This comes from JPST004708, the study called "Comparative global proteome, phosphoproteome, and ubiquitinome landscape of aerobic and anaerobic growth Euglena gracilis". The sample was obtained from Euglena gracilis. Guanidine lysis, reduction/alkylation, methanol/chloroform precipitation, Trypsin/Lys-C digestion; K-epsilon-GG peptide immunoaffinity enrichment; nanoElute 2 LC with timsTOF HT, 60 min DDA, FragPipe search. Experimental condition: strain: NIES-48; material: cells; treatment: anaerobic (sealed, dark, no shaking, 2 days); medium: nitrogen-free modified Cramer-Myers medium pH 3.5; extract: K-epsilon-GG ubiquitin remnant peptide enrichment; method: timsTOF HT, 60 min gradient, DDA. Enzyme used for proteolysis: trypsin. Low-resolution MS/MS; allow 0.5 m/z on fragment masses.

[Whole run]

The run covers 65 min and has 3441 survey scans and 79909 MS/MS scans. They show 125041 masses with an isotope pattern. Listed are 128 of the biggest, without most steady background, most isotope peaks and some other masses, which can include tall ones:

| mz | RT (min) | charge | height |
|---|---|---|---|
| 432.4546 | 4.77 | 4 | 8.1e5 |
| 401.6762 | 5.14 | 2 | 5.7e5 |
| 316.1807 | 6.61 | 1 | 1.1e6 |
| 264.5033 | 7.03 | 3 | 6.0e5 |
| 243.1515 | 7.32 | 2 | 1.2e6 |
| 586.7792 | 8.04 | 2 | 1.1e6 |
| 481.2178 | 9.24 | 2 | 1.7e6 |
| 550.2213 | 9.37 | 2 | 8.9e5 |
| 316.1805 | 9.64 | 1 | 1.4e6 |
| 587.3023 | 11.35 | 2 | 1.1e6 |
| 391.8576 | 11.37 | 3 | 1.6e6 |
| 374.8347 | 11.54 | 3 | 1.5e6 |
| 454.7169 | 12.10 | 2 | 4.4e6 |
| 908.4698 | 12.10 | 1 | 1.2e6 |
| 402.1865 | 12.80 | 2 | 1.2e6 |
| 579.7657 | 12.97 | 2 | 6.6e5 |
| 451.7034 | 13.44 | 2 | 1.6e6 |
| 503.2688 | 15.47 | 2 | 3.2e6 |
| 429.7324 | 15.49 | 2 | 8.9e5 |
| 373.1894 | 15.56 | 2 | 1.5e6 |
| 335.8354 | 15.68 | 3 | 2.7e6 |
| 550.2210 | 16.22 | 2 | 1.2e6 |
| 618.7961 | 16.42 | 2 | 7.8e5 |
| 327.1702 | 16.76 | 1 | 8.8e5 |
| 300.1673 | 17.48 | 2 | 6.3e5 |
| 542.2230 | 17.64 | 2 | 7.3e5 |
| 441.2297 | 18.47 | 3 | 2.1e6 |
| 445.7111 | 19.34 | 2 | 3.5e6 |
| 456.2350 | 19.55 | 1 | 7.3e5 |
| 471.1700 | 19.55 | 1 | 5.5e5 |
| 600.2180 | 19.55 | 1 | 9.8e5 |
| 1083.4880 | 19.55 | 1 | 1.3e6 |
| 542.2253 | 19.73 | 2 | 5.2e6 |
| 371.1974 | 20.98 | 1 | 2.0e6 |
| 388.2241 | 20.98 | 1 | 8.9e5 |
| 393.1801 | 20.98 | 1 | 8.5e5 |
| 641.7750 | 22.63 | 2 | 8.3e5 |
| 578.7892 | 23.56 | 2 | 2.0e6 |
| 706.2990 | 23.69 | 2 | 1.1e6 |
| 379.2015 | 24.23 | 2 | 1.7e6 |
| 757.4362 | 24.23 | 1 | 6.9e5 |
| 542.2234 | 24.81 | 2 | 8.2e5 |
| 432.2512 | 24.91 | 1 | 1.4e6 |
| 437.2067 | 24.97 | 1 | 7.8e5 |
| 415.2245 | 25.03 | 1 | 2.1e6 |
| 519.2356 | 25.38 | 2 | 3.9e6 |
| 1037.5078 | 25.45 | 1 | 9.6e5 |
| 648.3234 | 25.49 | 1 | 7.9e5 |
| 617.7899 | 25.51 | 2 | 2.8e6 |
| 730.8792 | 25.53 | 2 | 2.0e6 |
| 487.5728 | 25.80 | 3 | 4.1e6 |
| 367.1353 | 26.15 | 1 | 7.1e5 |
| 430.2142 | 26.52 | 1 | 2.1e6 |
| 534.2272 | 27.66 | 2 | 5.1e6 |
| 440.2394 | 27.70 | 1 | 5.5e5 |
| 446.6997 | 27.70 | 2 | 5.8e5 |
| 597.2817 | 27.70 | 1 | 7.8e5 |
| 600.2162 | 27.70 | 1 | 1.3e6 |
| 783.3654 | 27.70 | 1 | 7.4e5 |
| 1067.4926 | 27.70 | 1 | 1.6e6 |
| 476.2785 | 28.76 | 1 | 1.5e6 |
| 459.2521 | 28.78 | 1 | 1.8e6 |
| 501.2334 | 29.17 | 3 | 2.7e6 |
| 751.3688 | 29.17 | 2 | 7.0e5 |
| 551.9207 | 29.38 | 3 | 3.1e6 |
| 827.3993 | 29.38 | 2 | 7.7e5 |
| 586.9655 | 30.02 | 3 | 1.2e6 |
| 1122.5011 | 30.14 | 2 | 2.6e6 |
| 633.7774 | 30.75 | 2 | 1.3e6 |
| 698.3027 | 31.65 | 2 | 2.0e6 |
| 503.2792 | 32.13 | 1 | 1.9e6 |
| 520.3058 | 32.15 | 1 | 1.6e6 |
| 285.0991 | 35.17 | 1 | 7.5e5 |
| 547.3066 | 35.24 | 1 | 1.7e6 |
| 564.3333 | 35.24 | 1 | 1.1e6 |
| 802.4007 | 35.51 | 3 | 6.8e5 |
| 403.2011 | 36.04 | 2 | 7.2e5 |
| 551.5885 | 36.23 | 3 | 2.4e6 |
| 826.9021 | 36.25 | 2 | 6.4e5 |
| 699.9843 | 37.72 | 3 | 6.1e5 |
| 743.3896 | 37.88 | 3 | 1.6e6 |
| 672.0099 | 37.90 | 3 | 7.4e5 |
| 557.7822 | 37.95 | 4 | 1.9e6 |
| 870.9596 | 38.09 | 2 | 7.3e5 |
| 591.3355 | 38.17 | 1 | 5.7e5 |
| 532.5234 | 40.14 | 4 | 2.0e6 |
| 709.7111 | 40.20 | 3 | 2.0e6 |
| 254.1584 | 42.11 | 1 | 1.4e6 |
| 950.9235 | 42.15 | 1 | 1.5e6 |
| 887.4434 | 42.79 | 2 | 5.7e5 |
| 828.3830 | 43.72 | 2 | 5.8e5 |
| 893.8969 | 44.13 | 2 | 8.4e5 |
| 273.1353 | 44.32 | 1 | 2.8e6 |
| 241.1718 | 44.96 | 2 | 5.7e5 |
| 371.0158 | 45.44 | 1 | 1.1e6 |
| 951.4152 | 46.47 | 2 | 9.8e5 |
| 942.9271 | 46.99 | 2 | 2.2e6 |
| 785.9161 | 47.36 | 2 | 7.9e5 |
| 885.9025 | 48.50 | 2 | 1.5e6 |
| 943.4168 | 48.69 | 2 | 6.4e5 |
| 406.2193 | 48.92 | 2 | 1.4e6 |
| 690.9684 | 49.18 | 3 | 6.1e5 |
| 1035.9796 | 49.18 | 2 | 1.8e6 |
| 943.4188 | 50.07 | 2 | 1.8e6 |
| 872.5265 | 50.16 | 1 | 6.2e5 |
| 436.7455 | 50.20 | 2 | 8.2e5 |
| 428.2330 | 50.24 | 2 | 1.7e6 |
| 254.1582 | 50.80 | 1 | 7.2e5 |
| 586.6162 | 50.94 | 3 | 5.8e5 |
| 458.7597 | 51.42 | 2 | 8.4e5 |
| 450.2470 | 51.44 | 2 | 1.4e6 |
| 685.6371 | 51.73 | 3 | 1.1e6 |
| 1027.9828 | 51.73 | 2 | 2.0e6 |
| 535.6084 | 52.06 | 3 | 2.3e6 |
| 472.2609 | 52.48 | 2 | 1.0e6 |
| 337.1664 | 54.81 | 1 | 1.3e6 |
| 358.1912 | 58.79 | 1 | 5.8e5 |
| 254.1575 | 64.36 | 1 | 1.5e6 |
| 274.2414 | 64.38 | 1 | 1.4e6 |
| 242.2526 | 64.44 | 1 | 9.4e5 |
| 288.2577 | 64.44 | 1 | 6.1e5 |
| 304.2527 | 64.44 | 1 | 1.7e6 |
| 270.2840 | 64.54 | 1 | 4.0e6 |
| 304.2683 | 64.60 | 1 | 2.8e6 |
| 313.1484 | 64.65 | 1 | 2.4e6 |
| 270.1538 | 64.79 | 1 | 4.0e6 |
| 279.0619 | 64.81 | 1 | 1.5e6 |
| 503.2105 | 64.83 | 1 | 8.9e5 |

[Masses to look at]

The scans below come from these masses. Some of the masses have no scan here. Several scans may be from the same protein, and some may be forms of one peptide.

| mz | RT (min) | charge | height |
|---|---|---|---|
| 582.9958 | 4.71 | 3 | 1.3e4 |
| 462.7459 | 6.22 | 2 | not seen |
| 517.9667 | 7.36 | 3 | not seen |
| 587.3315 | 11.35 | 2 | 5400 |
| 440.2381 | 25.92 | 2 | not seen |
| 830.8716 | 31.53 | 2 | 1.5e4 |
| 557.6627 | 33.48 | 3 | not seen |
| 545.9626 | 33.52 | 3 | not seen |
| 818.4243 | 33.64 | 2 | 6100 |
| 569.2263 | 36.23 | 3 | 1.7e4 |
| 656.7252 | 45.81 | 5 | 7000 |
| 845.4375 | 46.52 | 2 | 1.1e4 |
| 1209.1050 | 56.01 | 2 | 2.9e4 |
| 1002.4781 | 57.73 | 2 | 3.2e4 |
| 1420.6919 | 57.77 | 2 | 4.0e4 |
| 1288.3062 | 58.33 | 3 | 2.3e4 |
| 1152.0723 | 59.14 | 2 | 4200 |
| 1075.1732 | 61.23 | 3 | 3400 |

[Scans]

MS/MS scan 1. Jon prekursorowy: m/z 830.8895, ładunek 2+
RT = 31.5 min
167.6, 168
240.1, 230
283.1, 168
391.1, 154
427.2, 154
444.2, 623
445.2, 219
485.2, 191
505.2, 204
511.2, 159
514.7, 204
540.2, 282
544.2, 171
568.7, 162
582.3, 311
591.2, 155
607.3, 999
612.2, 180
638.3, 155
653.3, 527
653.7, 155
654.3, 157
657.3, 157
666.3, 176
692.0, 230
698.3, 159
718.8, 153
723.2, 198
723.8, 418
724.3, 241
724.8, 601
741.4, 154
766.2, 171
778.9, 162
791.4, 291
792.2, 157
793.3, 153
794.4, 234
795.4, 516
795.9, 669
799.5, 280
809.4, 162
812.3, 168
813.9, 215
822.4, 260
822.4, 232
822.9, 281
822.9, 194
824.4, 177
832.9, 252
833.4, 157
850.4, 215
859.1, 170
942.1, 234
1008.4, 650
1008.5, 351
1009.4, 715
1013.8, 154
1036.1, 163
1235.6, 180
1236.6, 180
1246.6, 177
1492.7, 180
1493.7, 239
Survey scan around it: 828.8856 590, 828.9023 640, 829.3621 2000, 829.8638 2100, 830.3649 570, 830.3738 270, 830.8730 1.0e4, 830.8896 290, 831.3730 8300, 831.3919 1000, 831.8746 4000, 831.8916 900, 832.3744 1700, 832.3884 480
Ranked matches:
  APAADNLSQWYGPDR - confident
Protein: a variant or close relative of Light harvesting chlorophyll a /b binding protein of PSII (LHCPII, Q39725, Euglena gracilis)
Assignments:
b3: 240.1
a4: 283.1
y4-NH3: 427.2
y4: 444.2
y4 isotope: 445.2
b6: 540.2
y5: 607.3
b7: 653.3
b8-NH3: 723.2
y6: 793.3
y14^2: 795.9
b9-H2O: 850.4
y8: 1008.4
y10: 1235.6
y13: 1492.7

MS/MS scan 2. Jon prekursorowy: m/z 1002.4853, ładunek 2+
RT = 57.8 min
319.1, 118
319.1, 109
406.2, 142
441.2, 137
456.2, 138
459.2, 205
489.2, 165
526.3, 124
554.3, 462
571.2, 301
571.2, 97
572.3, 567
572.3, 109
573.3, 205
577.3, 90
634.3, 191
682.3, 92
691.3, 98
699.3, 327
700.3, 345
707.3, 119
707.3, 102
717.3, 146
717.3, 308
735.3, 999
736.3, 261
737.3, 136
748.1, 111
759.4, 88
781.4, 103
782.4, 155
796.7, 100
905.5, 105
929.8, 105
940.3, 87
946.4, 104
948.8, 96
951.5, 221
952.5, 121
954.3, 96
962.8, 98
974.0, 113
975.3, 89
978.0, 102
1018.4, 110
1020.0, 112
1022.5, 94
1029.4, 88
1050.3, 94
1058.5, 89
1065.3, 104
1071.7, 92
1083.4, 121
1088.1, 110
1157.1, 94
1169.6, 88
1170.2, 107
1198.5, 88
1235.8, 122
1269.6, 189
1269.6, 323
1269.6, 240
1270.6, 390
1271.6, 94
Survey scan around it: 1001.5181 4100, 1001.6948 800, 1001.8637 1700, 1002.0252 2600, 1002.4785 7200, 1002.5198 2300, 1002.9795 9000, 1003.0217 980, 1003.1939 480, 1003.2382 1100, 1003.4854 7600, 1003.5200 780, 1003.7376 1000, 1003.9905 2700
Ranked matches:
  ELDTLYPGGPFDPLGLAND - likely
Protein: Light harvesting chlorophyll a /b binding protein of PSII (LHCPII, Q39725, Euglena gracilis), if the peptide is right
Assignments:
y3: 319.1
b4-H2O: 441.2
b4: 459.2
y5: 489.2
b5-H2O: 554.3
b5: 572.3
y7-NH3: 682.3
y7: 699.3
a6: 707.3
b6-H2O: 717.3
b6: 735.3
b6 isotope: 736.3
b9: 946.4
y10: 1058.5
y13: 1269.6

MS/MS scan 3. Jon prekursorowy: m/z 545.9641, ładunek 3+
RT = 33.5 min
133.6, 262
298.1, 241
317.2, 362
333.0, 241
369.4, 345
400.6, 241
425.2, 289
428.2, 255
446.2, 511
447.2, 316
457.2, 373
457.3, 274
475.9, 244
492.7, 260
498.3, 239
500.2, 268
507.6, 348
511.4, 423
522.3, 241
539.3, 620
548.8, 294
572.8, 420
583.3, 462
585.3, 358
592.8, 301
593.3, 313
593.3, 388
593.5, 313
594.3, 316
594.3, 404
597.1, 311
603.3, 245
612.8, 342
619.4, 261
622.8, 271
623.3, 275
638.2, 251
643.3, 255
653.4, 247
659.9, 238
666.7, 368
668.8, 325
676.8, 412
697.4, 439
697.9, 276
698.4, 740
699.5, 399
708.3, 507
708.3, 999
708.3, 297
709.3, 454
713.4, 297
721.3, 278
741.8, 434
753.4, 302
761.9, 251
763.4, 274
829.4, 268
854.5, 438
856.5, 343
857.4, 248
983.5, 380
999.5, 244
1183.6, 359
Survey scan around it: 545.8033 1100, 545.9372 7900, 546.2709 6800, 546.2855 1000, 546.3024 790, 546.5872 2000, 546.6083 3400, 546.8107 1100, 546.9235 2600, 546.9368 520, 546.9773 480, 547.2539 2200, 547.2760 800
Ranked matches:
  NQPLSLETTINLHR - confident
Protein: 60S large subunit ribosomal protein eL31 (A0A7L5NT37, Euglena gracilis)
Assignments:
y3: 425.2
y7^2: 428.2
b9^2 or y8^2: 492.7
b5-H2O or y4-NH3: 522.3
y4: 539.3
y9^2: 548.8
y10^2: 592.8
b6: 653.4
y12^2: 697.4
y6: 753.4
y13^2: 761.9
y7: 854.5
y8: 983.5
y10: 1183.6

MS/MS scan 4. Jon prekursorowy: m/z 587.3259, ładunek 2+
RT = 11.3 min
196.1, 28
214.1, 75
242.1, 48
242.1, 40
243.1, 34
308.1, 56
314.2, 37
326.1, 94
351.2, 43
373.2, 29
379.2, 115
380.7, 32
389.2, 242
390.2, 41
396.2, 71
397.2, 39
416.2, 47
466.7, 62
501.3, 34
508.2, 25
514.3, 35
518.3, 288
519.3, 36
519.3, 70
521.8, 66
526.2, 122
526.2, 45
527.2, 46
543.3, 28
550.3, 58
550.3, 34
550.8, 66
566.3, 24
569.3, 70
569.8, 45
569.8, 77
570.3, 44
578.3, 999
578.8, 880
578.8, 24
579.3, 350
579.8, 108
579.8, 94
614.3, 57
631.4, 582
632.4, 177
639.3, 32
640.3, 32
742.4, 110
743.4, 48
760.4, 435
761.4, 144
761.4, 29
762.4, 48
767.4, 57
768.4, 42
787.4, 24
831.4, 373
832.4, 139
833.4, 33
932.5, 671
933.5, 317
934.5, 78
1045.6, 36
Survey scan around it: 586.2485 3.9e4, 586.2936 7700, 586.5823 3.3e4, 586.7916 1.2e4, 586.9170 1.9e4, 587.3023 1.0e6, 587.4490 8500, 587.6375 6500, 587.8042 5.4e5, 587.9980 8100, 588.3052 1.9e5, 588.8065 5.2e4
Ranked matches:
  QLTAELEK[GG]K - confident
Protein: 40S ribosomal protein S7 (A0A7L5NT10, Euglena gracilis)
Assignments:
a2: 214.1
b2: 242.1
b3-NH3: 326.1
y5^2: 380.7
y2: 389.2
y2 isotope: 390.2
b4-H2O: 396.2
y6^2: 416.2
y7^2: 466.7
y3-NH3: 501.3
y3: 518.3
y3 isotope: 519.3
b5-NH3: 526.2
b5: 543.3
parent-H2O^2: 578.3
y4-NH3: 614.3
y4: 631.4
y4 isotope: 632.4
b6-NH3: 639.3
y5-H2O: 742.4
y5: 760.4
y5 isotope: 761.4
b7-H2O: 767.4
y6: 831.4
y6 isotope: 832.4
y7: 932.5
y7 isotope: 933.5
y8: 1045.6

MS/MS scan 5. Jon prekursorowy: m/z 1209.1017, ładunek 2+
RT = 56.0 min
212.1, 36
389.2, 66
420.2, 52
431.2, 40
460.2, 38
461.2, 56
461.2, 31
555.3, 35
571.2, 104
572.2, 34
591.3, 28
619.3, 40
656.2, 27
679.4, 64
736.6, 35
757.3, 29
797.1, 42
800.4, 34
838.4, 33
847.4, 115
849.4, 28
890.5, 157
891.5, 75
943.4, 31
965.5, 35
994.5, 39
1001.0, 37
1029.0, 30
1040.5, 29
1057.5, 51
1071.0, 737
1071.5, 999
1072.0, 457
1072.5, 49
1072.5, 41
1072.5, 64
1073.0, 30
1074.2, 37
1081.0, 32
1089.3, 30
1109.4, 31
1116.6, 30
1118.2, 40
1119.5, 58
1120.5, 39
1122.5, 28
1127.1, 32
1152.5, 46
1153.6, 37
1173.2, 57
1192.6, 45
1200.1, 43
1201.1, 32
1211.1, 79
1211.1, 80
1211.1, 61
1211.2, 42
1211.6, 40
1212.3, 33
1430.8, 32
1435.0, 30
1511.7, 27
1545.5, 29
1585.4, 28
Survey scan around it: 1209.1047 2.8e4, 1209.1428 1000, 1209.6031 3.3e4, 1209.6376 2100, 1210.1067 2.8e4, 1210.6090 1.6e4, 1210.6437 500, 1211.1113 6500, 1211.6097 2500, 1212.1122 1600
Ranked matches:
  LYPGGPFDPLGLANDPDAFAELK - probable
Protein: a variant or close relative of Light harvesting chlorophyll a /b binding protein of PSII (LHCPII, Q39725, Euglena gracilis)
Assignments:
y3: 389.2
b4: 431.2
b8: 847.4
y8: 890.5
y8 isotope: 891.5
y18^2: 965.5
b10-NH3: 1040.5
b10: 1057.5
y21^2: 1071.5
y10: 1119.5
y10 isotope: 1120.5
y22^2: 1152.5
parent-H2O^2: 1200.1

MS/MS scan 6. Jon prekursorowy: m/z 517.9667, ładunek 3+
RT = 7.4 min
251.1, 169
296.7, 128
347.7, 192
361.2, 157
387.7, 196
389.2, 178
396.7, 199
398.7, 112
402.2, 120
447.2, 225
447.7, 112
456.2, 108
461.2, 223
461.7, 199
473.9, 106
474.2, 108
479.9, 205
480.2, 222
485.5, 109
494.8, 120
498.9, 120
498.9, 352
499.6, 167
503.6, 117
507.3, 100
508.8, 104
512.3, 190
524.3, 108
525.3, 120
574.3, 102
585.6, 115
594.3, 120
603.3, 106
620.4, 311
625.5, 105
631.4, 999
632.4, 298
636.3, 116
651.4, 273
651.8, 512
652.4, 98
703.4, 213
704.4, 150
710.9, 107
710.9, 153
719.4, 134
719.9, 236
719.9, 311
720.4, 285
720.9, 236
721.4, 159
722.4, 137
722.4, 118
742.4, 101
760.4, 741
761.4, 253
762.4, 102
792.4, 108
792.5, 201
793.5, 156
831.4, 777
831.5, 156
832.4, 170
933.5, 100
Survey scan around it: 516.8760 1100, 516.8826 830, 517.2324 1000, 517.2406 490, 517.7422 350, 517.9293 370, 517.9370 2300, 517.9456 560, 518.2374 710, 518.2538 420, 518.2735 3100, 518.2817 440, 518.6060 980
Compared with scan 4, the neutral mass is about 378.24 Da heavier. The peaks in common include that scan's y2, y4, y5 and y6. Shifted by that mass: scan 4's b2 to 620.4 (b5 here).
Ranked matches:
  IHKQLTAELEK[GG]K - confident
Protein: 40S ribosomal protein S7 (A0A7L5NT10, Euglena gracilis)
Assignments:
b2: 251.1
b6^2 or b3-H2O: 361.2
y2: 389.2
b7^2: 396.7
b8^2: 461.2
b4: 507.3
parent-H2O^3: 512.3
b5-NH3: 603.3
b5: 620.4
y4: 631.4
y4 isotope: 632.4
y10^2: 651.8
b11^2 or b6-H2O: 703.4
y11^2: 719.9
y5-H2O: 742.4
y5: 760.4
y5 isotope: 761.4
b7: 792.5
y6: 831.4

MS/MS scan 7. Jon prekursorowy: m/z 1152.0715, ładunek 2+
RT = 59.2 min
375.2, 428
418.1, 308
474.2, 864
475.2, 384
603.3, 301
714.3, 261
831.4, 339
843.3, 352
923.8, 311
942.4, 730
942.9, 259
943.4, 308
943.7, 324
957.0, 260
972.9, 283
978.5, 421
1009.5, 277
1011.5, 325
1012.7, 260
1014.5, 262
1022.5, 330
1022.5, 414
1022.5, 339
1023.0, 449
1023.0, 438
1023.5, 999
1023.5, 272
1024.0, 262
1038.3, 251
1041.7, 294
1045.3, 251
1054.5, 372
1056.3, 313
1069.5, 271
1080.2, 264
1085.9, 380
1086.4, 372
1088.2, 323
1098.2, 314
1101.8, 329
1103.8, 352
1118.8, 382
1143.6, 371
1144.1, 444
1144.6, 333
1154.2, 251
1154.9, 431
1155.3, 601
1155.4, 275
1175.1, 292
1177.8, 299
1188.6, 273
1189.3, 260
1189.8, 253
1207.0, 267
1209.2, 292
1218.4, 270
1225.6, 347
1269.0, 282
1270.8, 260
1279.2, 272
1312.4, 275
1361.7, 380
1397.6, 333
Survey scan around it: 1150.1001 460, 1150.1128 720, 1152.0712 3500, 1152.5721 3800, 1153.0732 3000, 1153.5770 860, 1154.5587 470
Ranked matches:
  SATPLEDEVAQAIFDLEVNNK - probable
Protein: 40S ribosomal protein S7 (A0A7L5NT10, Euglena gracilis)
Assignments:
y3: 375.2
y4: 474.2
y5: 603.3
b7: 714.3
y7: 831.4
b8: 843.3
b9: 942.4
y8: 978.5
y18^2: 1023.0
y12: 1361.7

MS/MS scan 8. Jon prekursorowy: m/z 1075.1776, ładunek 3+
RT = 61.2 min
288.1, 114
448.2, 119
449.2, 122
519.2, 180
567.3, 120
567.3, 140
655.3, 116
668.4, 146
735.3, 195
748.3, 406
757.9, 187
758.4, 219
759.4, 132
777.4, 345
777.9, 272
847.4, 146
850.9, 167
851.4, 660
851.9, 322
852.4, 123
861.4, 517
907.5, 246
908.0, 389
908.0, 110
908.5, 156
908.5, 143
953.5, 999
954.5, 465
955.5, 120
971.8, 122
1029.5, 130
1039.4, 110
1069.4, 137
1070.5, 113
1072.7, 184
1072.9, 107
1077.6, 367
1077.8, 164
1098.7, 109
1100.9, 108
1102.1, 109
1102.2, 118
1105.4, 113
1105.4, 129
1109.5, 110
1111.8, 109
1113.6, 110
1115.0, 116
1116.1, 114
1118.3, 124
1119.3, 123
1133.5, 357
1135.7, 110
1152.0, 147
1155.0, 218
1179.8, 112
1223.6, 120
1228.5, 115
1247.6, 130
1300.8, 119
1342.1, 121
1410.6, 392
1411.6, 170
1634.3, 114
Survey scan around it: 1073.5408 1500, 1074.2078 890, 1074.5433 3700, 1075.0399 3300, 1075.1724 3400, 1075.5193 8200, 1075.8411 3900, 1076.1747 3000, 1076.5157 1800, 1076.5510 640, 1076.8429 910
Ranked matches:
  WLGPLTGEVPSYLTGELPGDYGWDTAGLGSD - probable
Protein: Light harvesting chlorophyll a /b binding protein of PSII (LHCPII, Q39725, Euglena gracilis)
Assignments:
y5: 448.2
y6: 519.2
b5: 567.3
b6: 668.4
y8: 735.3
b15-H2O^2: 777.4
b16^2: 851.4
b17^2: 908.0
b9: 953.5
b9 isotope: 954.5
parent-H2O^3: 1069.4
b22^2: 1152.0
b12: 1300.8
y14: 1410.6
y14 isotope: 1411.6

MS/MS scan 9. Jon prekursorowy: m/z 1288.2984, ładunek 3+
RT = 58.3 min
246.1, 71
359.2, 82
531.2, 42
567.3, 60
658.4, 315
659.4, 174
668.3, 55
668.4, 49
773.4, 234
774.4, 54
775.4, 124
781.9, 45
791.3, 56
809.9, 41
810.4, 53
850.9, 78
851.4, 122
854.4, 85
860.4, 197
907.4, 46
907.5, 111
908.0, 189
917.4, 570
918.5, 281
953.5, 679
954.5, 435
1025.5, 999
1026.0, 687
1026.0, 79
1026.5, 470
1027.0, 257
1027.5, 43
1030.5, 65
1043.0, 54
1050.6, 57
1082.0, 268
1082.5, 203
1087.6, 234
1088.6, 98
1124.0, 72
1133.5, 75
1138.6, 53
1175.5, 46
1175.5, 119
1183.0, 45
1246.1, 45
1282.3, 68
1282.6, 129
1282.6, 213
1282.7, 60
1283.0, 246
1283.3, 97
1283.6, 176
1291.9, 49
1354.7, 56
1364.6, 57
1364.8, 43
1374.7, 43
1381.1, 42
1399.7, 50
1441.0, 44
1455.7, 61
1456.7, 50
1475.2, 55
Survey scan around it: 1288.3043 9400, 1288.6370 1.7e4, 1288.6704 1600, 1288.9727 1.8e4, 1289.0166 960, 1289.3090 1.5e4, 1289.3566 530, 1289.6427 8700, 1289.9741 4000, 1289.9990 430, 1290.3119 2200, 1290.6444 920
Against scan 8, this peptide measures about 639.36 Da heavier. Shared peaks include scan 8's b5, b6, b9 and b17^2. Moved by the same mass: scan 8's y5 to 1087.6 (y11 here), y8 to 1374.7 (y14 here).
Ranked matches:
  WLGPLTGEVPSYLTGELPGDYGWDTAGLGSDPTTLAR - confident
Protein: Light harvesting chlorophyll a /b binding protein of PSII (LHCPII, Q39725, Euglena gracilis)
Assignments:
y2: 246.1
y3: 359.2
b5: 567.3
y6: 658.4
y6 isotope: 659.4
b6: 668.3
y7: 773.4
y7 isotope: 774.4
b8: 854.4
y8: 860.4
b17^2: 907.5
y9: 917.4
y9 isotope: 918.5
b9: 953.5
b9 isotope: 954.5
y20^2: 1025.5
y10: 1030.5
b10: 1050.6
y21^2: 1082.0
y11: 1087.6
y11 isotope: 1088.6
y23^2: 1175.5
y26-H2O^2: 1354.7
y14: 1374.7
y28^2: 1455.7

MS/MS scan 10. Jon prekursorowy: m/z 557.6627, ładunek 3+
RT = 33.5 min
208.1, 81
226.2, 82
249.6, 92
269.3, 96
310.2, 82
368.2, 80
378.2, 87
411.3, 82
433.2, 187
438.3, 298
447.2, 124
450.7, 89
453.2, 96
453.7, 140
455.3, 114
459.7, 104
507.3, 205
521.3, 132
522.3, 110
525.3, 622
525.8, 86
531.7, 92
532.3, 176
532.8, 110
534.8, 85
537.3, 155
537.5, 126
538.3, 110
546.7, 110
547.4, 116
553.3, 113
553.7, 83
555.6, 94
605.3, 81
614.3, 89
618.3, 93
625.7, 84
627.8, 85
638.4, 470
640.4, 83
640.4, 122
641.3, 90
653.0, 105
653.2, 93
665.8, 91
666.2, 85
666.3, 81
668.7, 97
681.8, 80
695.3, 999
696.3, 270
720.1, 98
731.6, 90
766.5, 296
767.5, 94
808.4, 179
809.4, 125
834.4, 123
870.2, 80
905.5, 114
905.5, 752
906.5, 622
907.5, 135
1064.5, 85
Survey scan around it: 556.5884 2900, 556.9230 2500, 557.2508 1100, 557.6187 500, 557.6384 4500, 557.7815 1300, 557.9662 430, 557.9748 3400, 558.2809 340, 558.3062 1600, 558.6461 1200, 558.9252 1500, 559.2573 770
Ranked matches:
  SLKPVLQPLYVNTAK - confident
Protein: 40S ribosomal protein S7 (A0A7L5NT10, Euglena gracilis)
Assignments:
y4: 433.2
y8^2: 453.7
b5-H2O: 507.3
b5: 525.3
y5: 532.3
b6: 638.4
y6: 695.3
y6 isotope: 696.3
b7: 766.5
b7 isotope: 767.5
y7: 808.4
y8: 905.5

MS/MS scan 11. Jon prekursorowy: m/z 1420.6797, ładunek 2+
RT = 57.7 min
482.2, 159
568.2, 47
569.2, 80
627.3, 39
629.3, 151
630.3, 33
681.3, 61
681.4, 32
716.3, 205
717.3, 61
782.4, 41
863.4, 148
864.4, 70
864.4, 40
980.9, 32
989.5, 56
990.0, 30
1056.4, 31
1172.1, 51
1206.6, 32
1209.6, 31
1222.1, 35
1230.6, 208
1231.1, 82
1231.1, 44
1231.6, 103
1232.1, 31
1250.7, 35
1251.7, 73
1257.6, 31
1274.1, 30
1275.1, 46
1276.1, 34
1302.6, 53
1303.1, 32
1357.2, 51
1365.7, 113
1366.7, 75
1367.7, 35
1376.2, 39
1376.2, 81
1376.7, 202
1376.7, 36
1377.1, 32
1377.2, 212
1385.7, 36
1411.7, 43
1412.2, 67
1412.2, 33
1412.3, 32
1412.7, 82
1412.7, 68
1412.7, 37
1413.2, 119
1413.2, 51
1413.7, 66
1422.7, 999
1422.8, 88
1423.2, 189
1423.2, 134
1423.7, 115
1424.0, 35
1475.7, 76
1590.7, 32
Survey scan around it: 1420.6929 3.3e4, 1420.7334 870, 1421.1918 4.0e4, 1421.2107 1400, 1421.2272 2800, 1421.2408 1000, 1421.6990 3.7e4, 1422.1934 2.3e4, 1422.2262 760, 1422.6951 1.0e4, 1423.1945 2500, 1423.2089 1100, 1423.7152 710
Ranked matches:
  AGPVENLTFHLADPSSNNIFSFTSGFA - confident
Protein: a variant or close relative of Light harvesting chlorophyll a /b binding protein of PSII (LHCPII, Q39725, Euglena gracilis)
Assignments:
y5: 482.2
b6: 568.2
y6: 629.3
y6 isotope: 630.3
b7: 681.3
y7: 716.3
y7 isotope: 717.3
b8: 782.4
y8: 863.4
y8 isotope: 864.4
b23^2: 1230.6
b12: 1250.7
b13: 1365.7
b13 isotope: 1366.7
b26^2 or y26-H2O^2: 1376.2
parent-H2O^2: 1411.7
parent-NH3^2: 1412.7
y14: 1475.7
y15: 1590.7

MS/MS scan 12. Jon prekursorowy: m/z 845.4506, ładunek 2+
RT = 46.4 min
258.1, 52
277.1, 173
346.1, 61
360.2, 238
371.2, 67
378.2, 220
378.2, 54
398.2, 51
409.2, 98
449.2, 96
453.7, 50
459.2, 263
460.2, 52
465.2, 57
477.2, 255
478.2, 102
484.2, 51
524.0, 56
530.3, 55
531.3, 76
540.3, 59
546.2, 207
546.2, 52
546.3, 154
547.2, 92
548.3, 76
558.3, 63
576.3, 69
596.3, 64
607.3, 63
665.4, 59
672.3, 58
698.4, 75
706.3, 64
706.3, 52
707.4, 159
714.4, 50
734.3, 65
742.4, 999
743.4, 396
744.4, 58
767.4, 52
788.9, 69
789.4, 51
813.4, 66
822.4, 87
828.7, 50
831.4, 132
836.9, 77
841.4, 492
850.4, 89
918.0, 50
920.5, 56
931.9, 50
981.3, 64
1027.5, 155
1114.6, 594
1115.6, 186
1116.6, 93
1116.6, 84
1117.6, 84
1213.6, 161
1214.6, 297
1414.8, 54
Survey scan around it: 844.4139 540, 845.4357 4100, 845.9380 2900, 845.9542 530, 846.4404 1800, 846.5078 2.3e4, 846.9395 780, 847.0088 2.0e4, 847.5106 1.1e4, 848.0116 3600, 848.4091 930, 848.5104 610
Ranked matches:
  LYTVVSWVPVHDFK - confident
Protein: 60S large subunit ribosomal protein eL31 (A0A7L5NT37, Euglena gracilis)
Assignments:
b2: 277.1
b3-H2O: 360.2
b3: 378.2
y3: 409.2
a4: 449.2
b4-H2O: 459.2
b4: 477.2
b4 isotope: 478.2
y4: 546.2
b5-H2O: 558.3
b5: 576.3
y10^2: 607.3
y12^2: 707.4
y6: 742.4
y6 isotope: 743.4
y13^2: 788.9
b7-H2O: 831.4
y7: 841.4
a8: 920.5
y8: 1027.5
y9: 1114.6
y9 isotope: 1115.6
y10: 1213.6

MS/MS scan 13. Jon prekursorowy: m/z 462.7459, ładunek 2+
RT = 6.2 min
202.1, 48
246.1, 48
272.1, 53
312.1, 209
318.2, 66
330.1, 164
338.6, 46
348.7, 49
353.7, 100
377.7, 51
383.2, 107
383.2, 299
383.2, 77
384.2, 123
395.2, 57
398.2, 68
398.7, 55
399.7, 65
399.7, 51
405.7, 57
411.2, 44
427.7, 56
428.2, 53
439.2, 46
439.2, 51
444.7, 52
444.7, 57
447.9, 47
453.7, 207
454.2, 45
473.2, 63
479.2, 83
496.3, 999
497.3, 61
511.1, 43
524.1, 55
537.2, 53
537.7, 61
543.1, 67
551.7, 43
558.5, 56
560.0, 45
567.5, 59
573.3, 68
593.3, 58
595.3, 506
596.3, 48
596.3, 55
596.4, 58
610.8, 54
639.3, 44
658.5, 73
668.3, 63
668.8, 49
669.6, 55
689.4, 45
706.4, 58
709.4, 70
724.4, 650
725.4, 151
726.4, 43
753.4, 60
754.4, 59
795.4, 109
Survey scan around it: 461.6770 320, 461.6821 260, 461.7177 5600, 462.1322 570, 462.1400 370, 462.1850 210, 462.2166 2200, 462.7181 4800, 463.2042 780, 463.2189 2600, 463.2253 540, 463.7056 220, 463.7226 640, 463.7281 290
Ranked matches:
  EAEVIHAR - confident
Protein: Light harvesting chlorophyll a /b binding protein of PSII (LHCPII, Q39725, Euglena gracilis)
Assignments:
y2: 246.1
b3-H2O: 312.1
b3: 330.1
y6-H2O^2: 353.7
y3: 383.2
b4-H2O: 411.2
parent-H2O^2: 453.7
y4-NH3: 479.2
y4: 496.3
y4 isotope: 497.3
y5: 595.3
y5 isotope: 596.3
y6-H2O: 706.4
y6: 724.4
y6 isotope: 725.4
y7: 795.4

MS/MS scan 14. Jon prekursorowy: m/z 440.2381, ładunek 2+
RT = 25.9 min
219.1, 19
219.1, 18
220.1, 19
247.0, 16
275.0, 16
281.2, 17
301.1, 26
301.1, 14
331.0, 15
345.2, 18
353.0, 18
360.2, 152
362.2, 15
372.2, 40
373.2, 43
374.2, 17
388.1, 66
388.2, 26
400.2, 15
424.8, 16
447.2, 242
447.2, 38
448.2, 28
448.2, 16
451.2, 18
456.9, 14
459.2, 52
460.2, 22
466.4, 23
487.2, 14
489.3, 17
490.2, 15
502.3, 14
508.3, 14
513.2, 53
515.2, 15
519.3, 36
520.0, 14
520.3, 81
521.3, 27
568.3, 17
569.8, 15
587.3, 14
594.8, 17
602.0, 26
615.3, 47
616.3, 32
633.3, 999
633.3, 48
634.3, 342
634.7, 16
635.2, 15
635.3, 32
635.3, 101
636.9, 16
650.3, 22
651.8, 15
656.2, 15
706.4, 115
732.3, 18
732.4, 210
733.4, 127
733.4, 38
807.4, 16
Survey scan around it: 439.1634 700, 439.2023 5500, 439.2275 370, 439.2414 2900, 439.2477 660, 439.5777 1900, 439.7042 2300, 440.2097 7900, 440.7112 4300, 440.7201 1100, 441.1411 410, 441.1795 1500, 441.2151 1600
Ranked matches:
  FVWSGGVK - confident
Protein: 60S large subunit ribosomal protein eL31 (A0A7L5NT37, Euglena gracilis)
Assignments:
y4: 360.2
y5: 447.2
b4: 520.3
b4 isotope: 521.3
y6-H2O: 615.3
y6: 633.3
y7: 732.4
b7: 733.4

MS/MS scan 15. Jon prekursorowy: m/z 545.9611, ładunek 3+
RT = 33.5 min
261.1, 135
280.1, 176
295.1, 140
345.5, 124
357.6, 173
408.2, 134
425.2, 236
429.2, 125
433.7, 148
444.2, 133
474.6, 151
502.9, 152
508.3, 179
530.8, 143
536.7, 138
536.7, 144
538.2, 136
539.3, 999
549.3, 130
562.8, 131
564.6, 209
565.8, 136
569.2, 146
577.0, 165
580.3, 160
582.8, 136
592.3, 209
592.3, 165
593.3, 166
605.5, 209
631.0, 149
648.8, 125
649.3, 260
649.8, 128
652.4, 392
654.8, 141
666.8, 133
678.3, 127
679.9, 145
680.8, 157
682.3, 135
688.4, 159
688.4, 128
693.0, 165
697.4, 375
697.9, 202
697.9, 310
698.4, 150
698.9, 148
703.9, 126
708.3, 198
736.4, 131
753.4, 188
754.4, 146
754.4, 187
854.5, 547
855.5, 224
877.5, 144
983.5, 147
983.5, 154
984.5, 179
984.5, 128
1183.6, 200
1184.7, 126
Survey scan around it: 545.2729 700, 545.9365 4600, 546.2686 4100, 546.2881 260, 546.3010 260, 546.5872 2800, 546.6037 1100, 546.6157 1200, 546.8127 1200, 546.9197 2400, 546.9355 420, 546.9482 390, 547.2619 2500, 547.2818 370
Same precursor as scan 3 and at about the same time. Shared peaks include scan 3's y3, y4, y6, y7, y8, y10 and y12^2.
Ranked matches:
  NQPLSLETTINLHR - confident
Protein: 60S large subunit ribosomal protein eL31 (A0A7L5NT37, Euglena gracilis)
Assignments:
y2-NH3: 295.1
y3-NH3: 408.2
y3: 425.2
y4: 539.3
b10^2 or y9^2: 549.3
y10^2: 592.3
y11^2: 649.3
y5: 652.4
y12^2: 697.4
y6-NH3: 736.4
y6: 753.4
y7: 854.5
y7 isotope: 855.5
y8: 983.5
b9: 984.5
y10: 1183.6
y10 isotope: 1184.7

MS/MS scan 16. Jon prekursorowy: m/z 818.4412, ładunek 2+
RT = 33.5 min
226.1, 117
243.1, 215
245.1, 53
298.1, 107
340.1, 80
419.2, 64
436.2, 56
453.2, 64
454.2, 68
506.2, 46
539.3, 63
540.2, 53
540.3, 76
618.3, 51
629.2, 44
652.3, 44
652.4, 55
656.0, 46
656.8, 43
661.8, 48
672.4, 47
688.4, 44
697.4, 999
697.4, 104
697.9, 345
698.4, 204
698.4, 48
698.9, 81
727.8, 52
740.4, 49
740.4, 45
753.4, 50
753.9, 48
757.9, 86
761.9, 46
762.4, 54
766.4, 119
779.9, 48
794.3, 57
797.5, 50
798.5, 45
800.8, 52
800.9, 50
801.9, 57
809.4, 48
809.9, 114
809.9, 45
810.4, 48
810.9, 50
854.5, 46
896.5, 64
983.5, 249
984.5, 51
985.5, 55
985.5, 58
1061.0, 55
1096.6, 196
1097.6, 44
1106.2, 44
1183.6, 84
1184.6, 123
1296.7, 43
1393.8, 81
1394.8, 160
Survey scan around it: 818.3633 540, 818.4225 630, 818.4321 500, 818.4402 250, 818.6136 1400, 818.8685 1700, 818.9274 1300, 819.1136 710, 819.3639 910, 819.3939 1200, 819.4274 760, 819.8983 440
Same neutral mass as scan 3, at another charge and at about the same time. The peaks in common include scan 3's y4, y6, y7, y8, y10 and y12^2.
Ranked matches:
  NQPLSLETTINLHR - confident
Protein: 60S large subunit ribosomal protein eL31 (A0A7L5NT37, Euglena gracilis)
Assignments:
b2-NH3: 226.1
b2: 243.1
b3: 340.1
b4-NH3: 436.2
b4: 453.2
y4: 539.3
b5: 540.3
y5: 652.4
y12^2: 697.4
y6: 753.4
parent-H2O^2: 809.4
y7: 854.5
y8: 983.5
b9: 984.5
y9: 1096.6
b10: 1097.6
y10: 1183.6
y12: 1393.8

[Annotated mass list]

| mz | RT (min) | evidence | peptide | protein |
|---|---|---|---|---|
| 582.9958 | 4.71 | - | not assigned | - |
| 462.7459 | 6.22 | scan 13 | EAEVIHAR | LHCPII |
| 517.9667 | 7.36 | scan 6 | IHKQLTAELEK[GG]K | 40S ribosomal protein S7 (A0A7L5NT10) |
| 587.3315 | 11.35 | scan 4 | QLTAELEK[GG]K | 40S ribosomal protein S7 (A0A7L5NT10) |
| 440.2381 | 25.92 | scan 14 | FVWSGGVK | 60S large subunit ribosomal protein eL31 (A0A7L5NT37) |
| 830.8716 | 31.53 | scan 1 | APAADNLSQWYGPDR | a variant or close relative of LHCPII |
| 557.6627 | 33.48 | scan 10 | SLKPVLQPLYVNTAK | 40S ribosomal protein S7 (A0A7L5NT10) |
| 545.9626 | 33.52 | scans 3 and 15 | NQPLSLETTINLHR | 60S large subunit ribosomal protein eL31 (A0A7L5NT37) |
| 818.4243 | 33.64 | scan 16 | NQPLSLETTINLHR | 60S large subunit ribosomal protein eL31 (A0A7L5NT37) |
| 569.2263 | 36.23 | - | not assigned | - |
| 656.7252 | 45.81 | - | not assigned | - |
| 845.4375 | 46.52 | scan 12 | LYTVVSWVPVHDFK | 60S large subunit ribosomal protein eL31 (A0A7L5NT37) |
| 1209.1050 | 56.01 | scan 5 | LYPGGPFDPLGLANDPDAFAELK | a variant or close relative of LHCPII |
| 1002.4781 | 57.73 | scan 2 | ELDTLYPGGPFDPLGLAND (uncertain) | LHCPII, if the peptide is right |
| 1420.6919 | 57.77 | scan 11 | AGPVENLTFHLADPSSNNIFSFTSGFA | a variant or close relative of LHCPII |
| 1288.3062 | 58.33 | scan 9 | WLGPLTGEVPSYLTGELPGDYGWDTAGLGSDPTTLAR | LHCPII |
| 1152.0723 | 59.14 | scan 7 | SATPLEDEVAQAIFDLEVNNK | 40S ribosomal protein S7 (A0A7L5NT10) |
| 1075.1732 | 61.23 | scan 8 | WLGPLTGEVPSYLTGELPGDYGWDTAGLGSD | LHCPII |

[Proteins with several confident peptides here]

- Scans 1, 5, 8, 9, 11 and 13: 6 peptides of Light harvesting chlorophyll a /b binding protein of PSII (LHCPII, Q39725, Euglena gracilis) or of its close relatives. Scan 2 may belong here too.
- Scans 3, 12, 14, 15 and 16: 3 peptides of 60S large subunit ribosomal protein eL31 (A0A7L5NT37, Euglena gracilis). These scans cover residues 45-58, 98-105 and 129-142 of its 151 residues.
- Scans 4, 6, 7 and 10: 4 peptides of 40S ribosomal protein S7 (A0A7L5NT10, Euglena gracilis). These scans cover residues 20-55 and 81-92 of its 200 residues.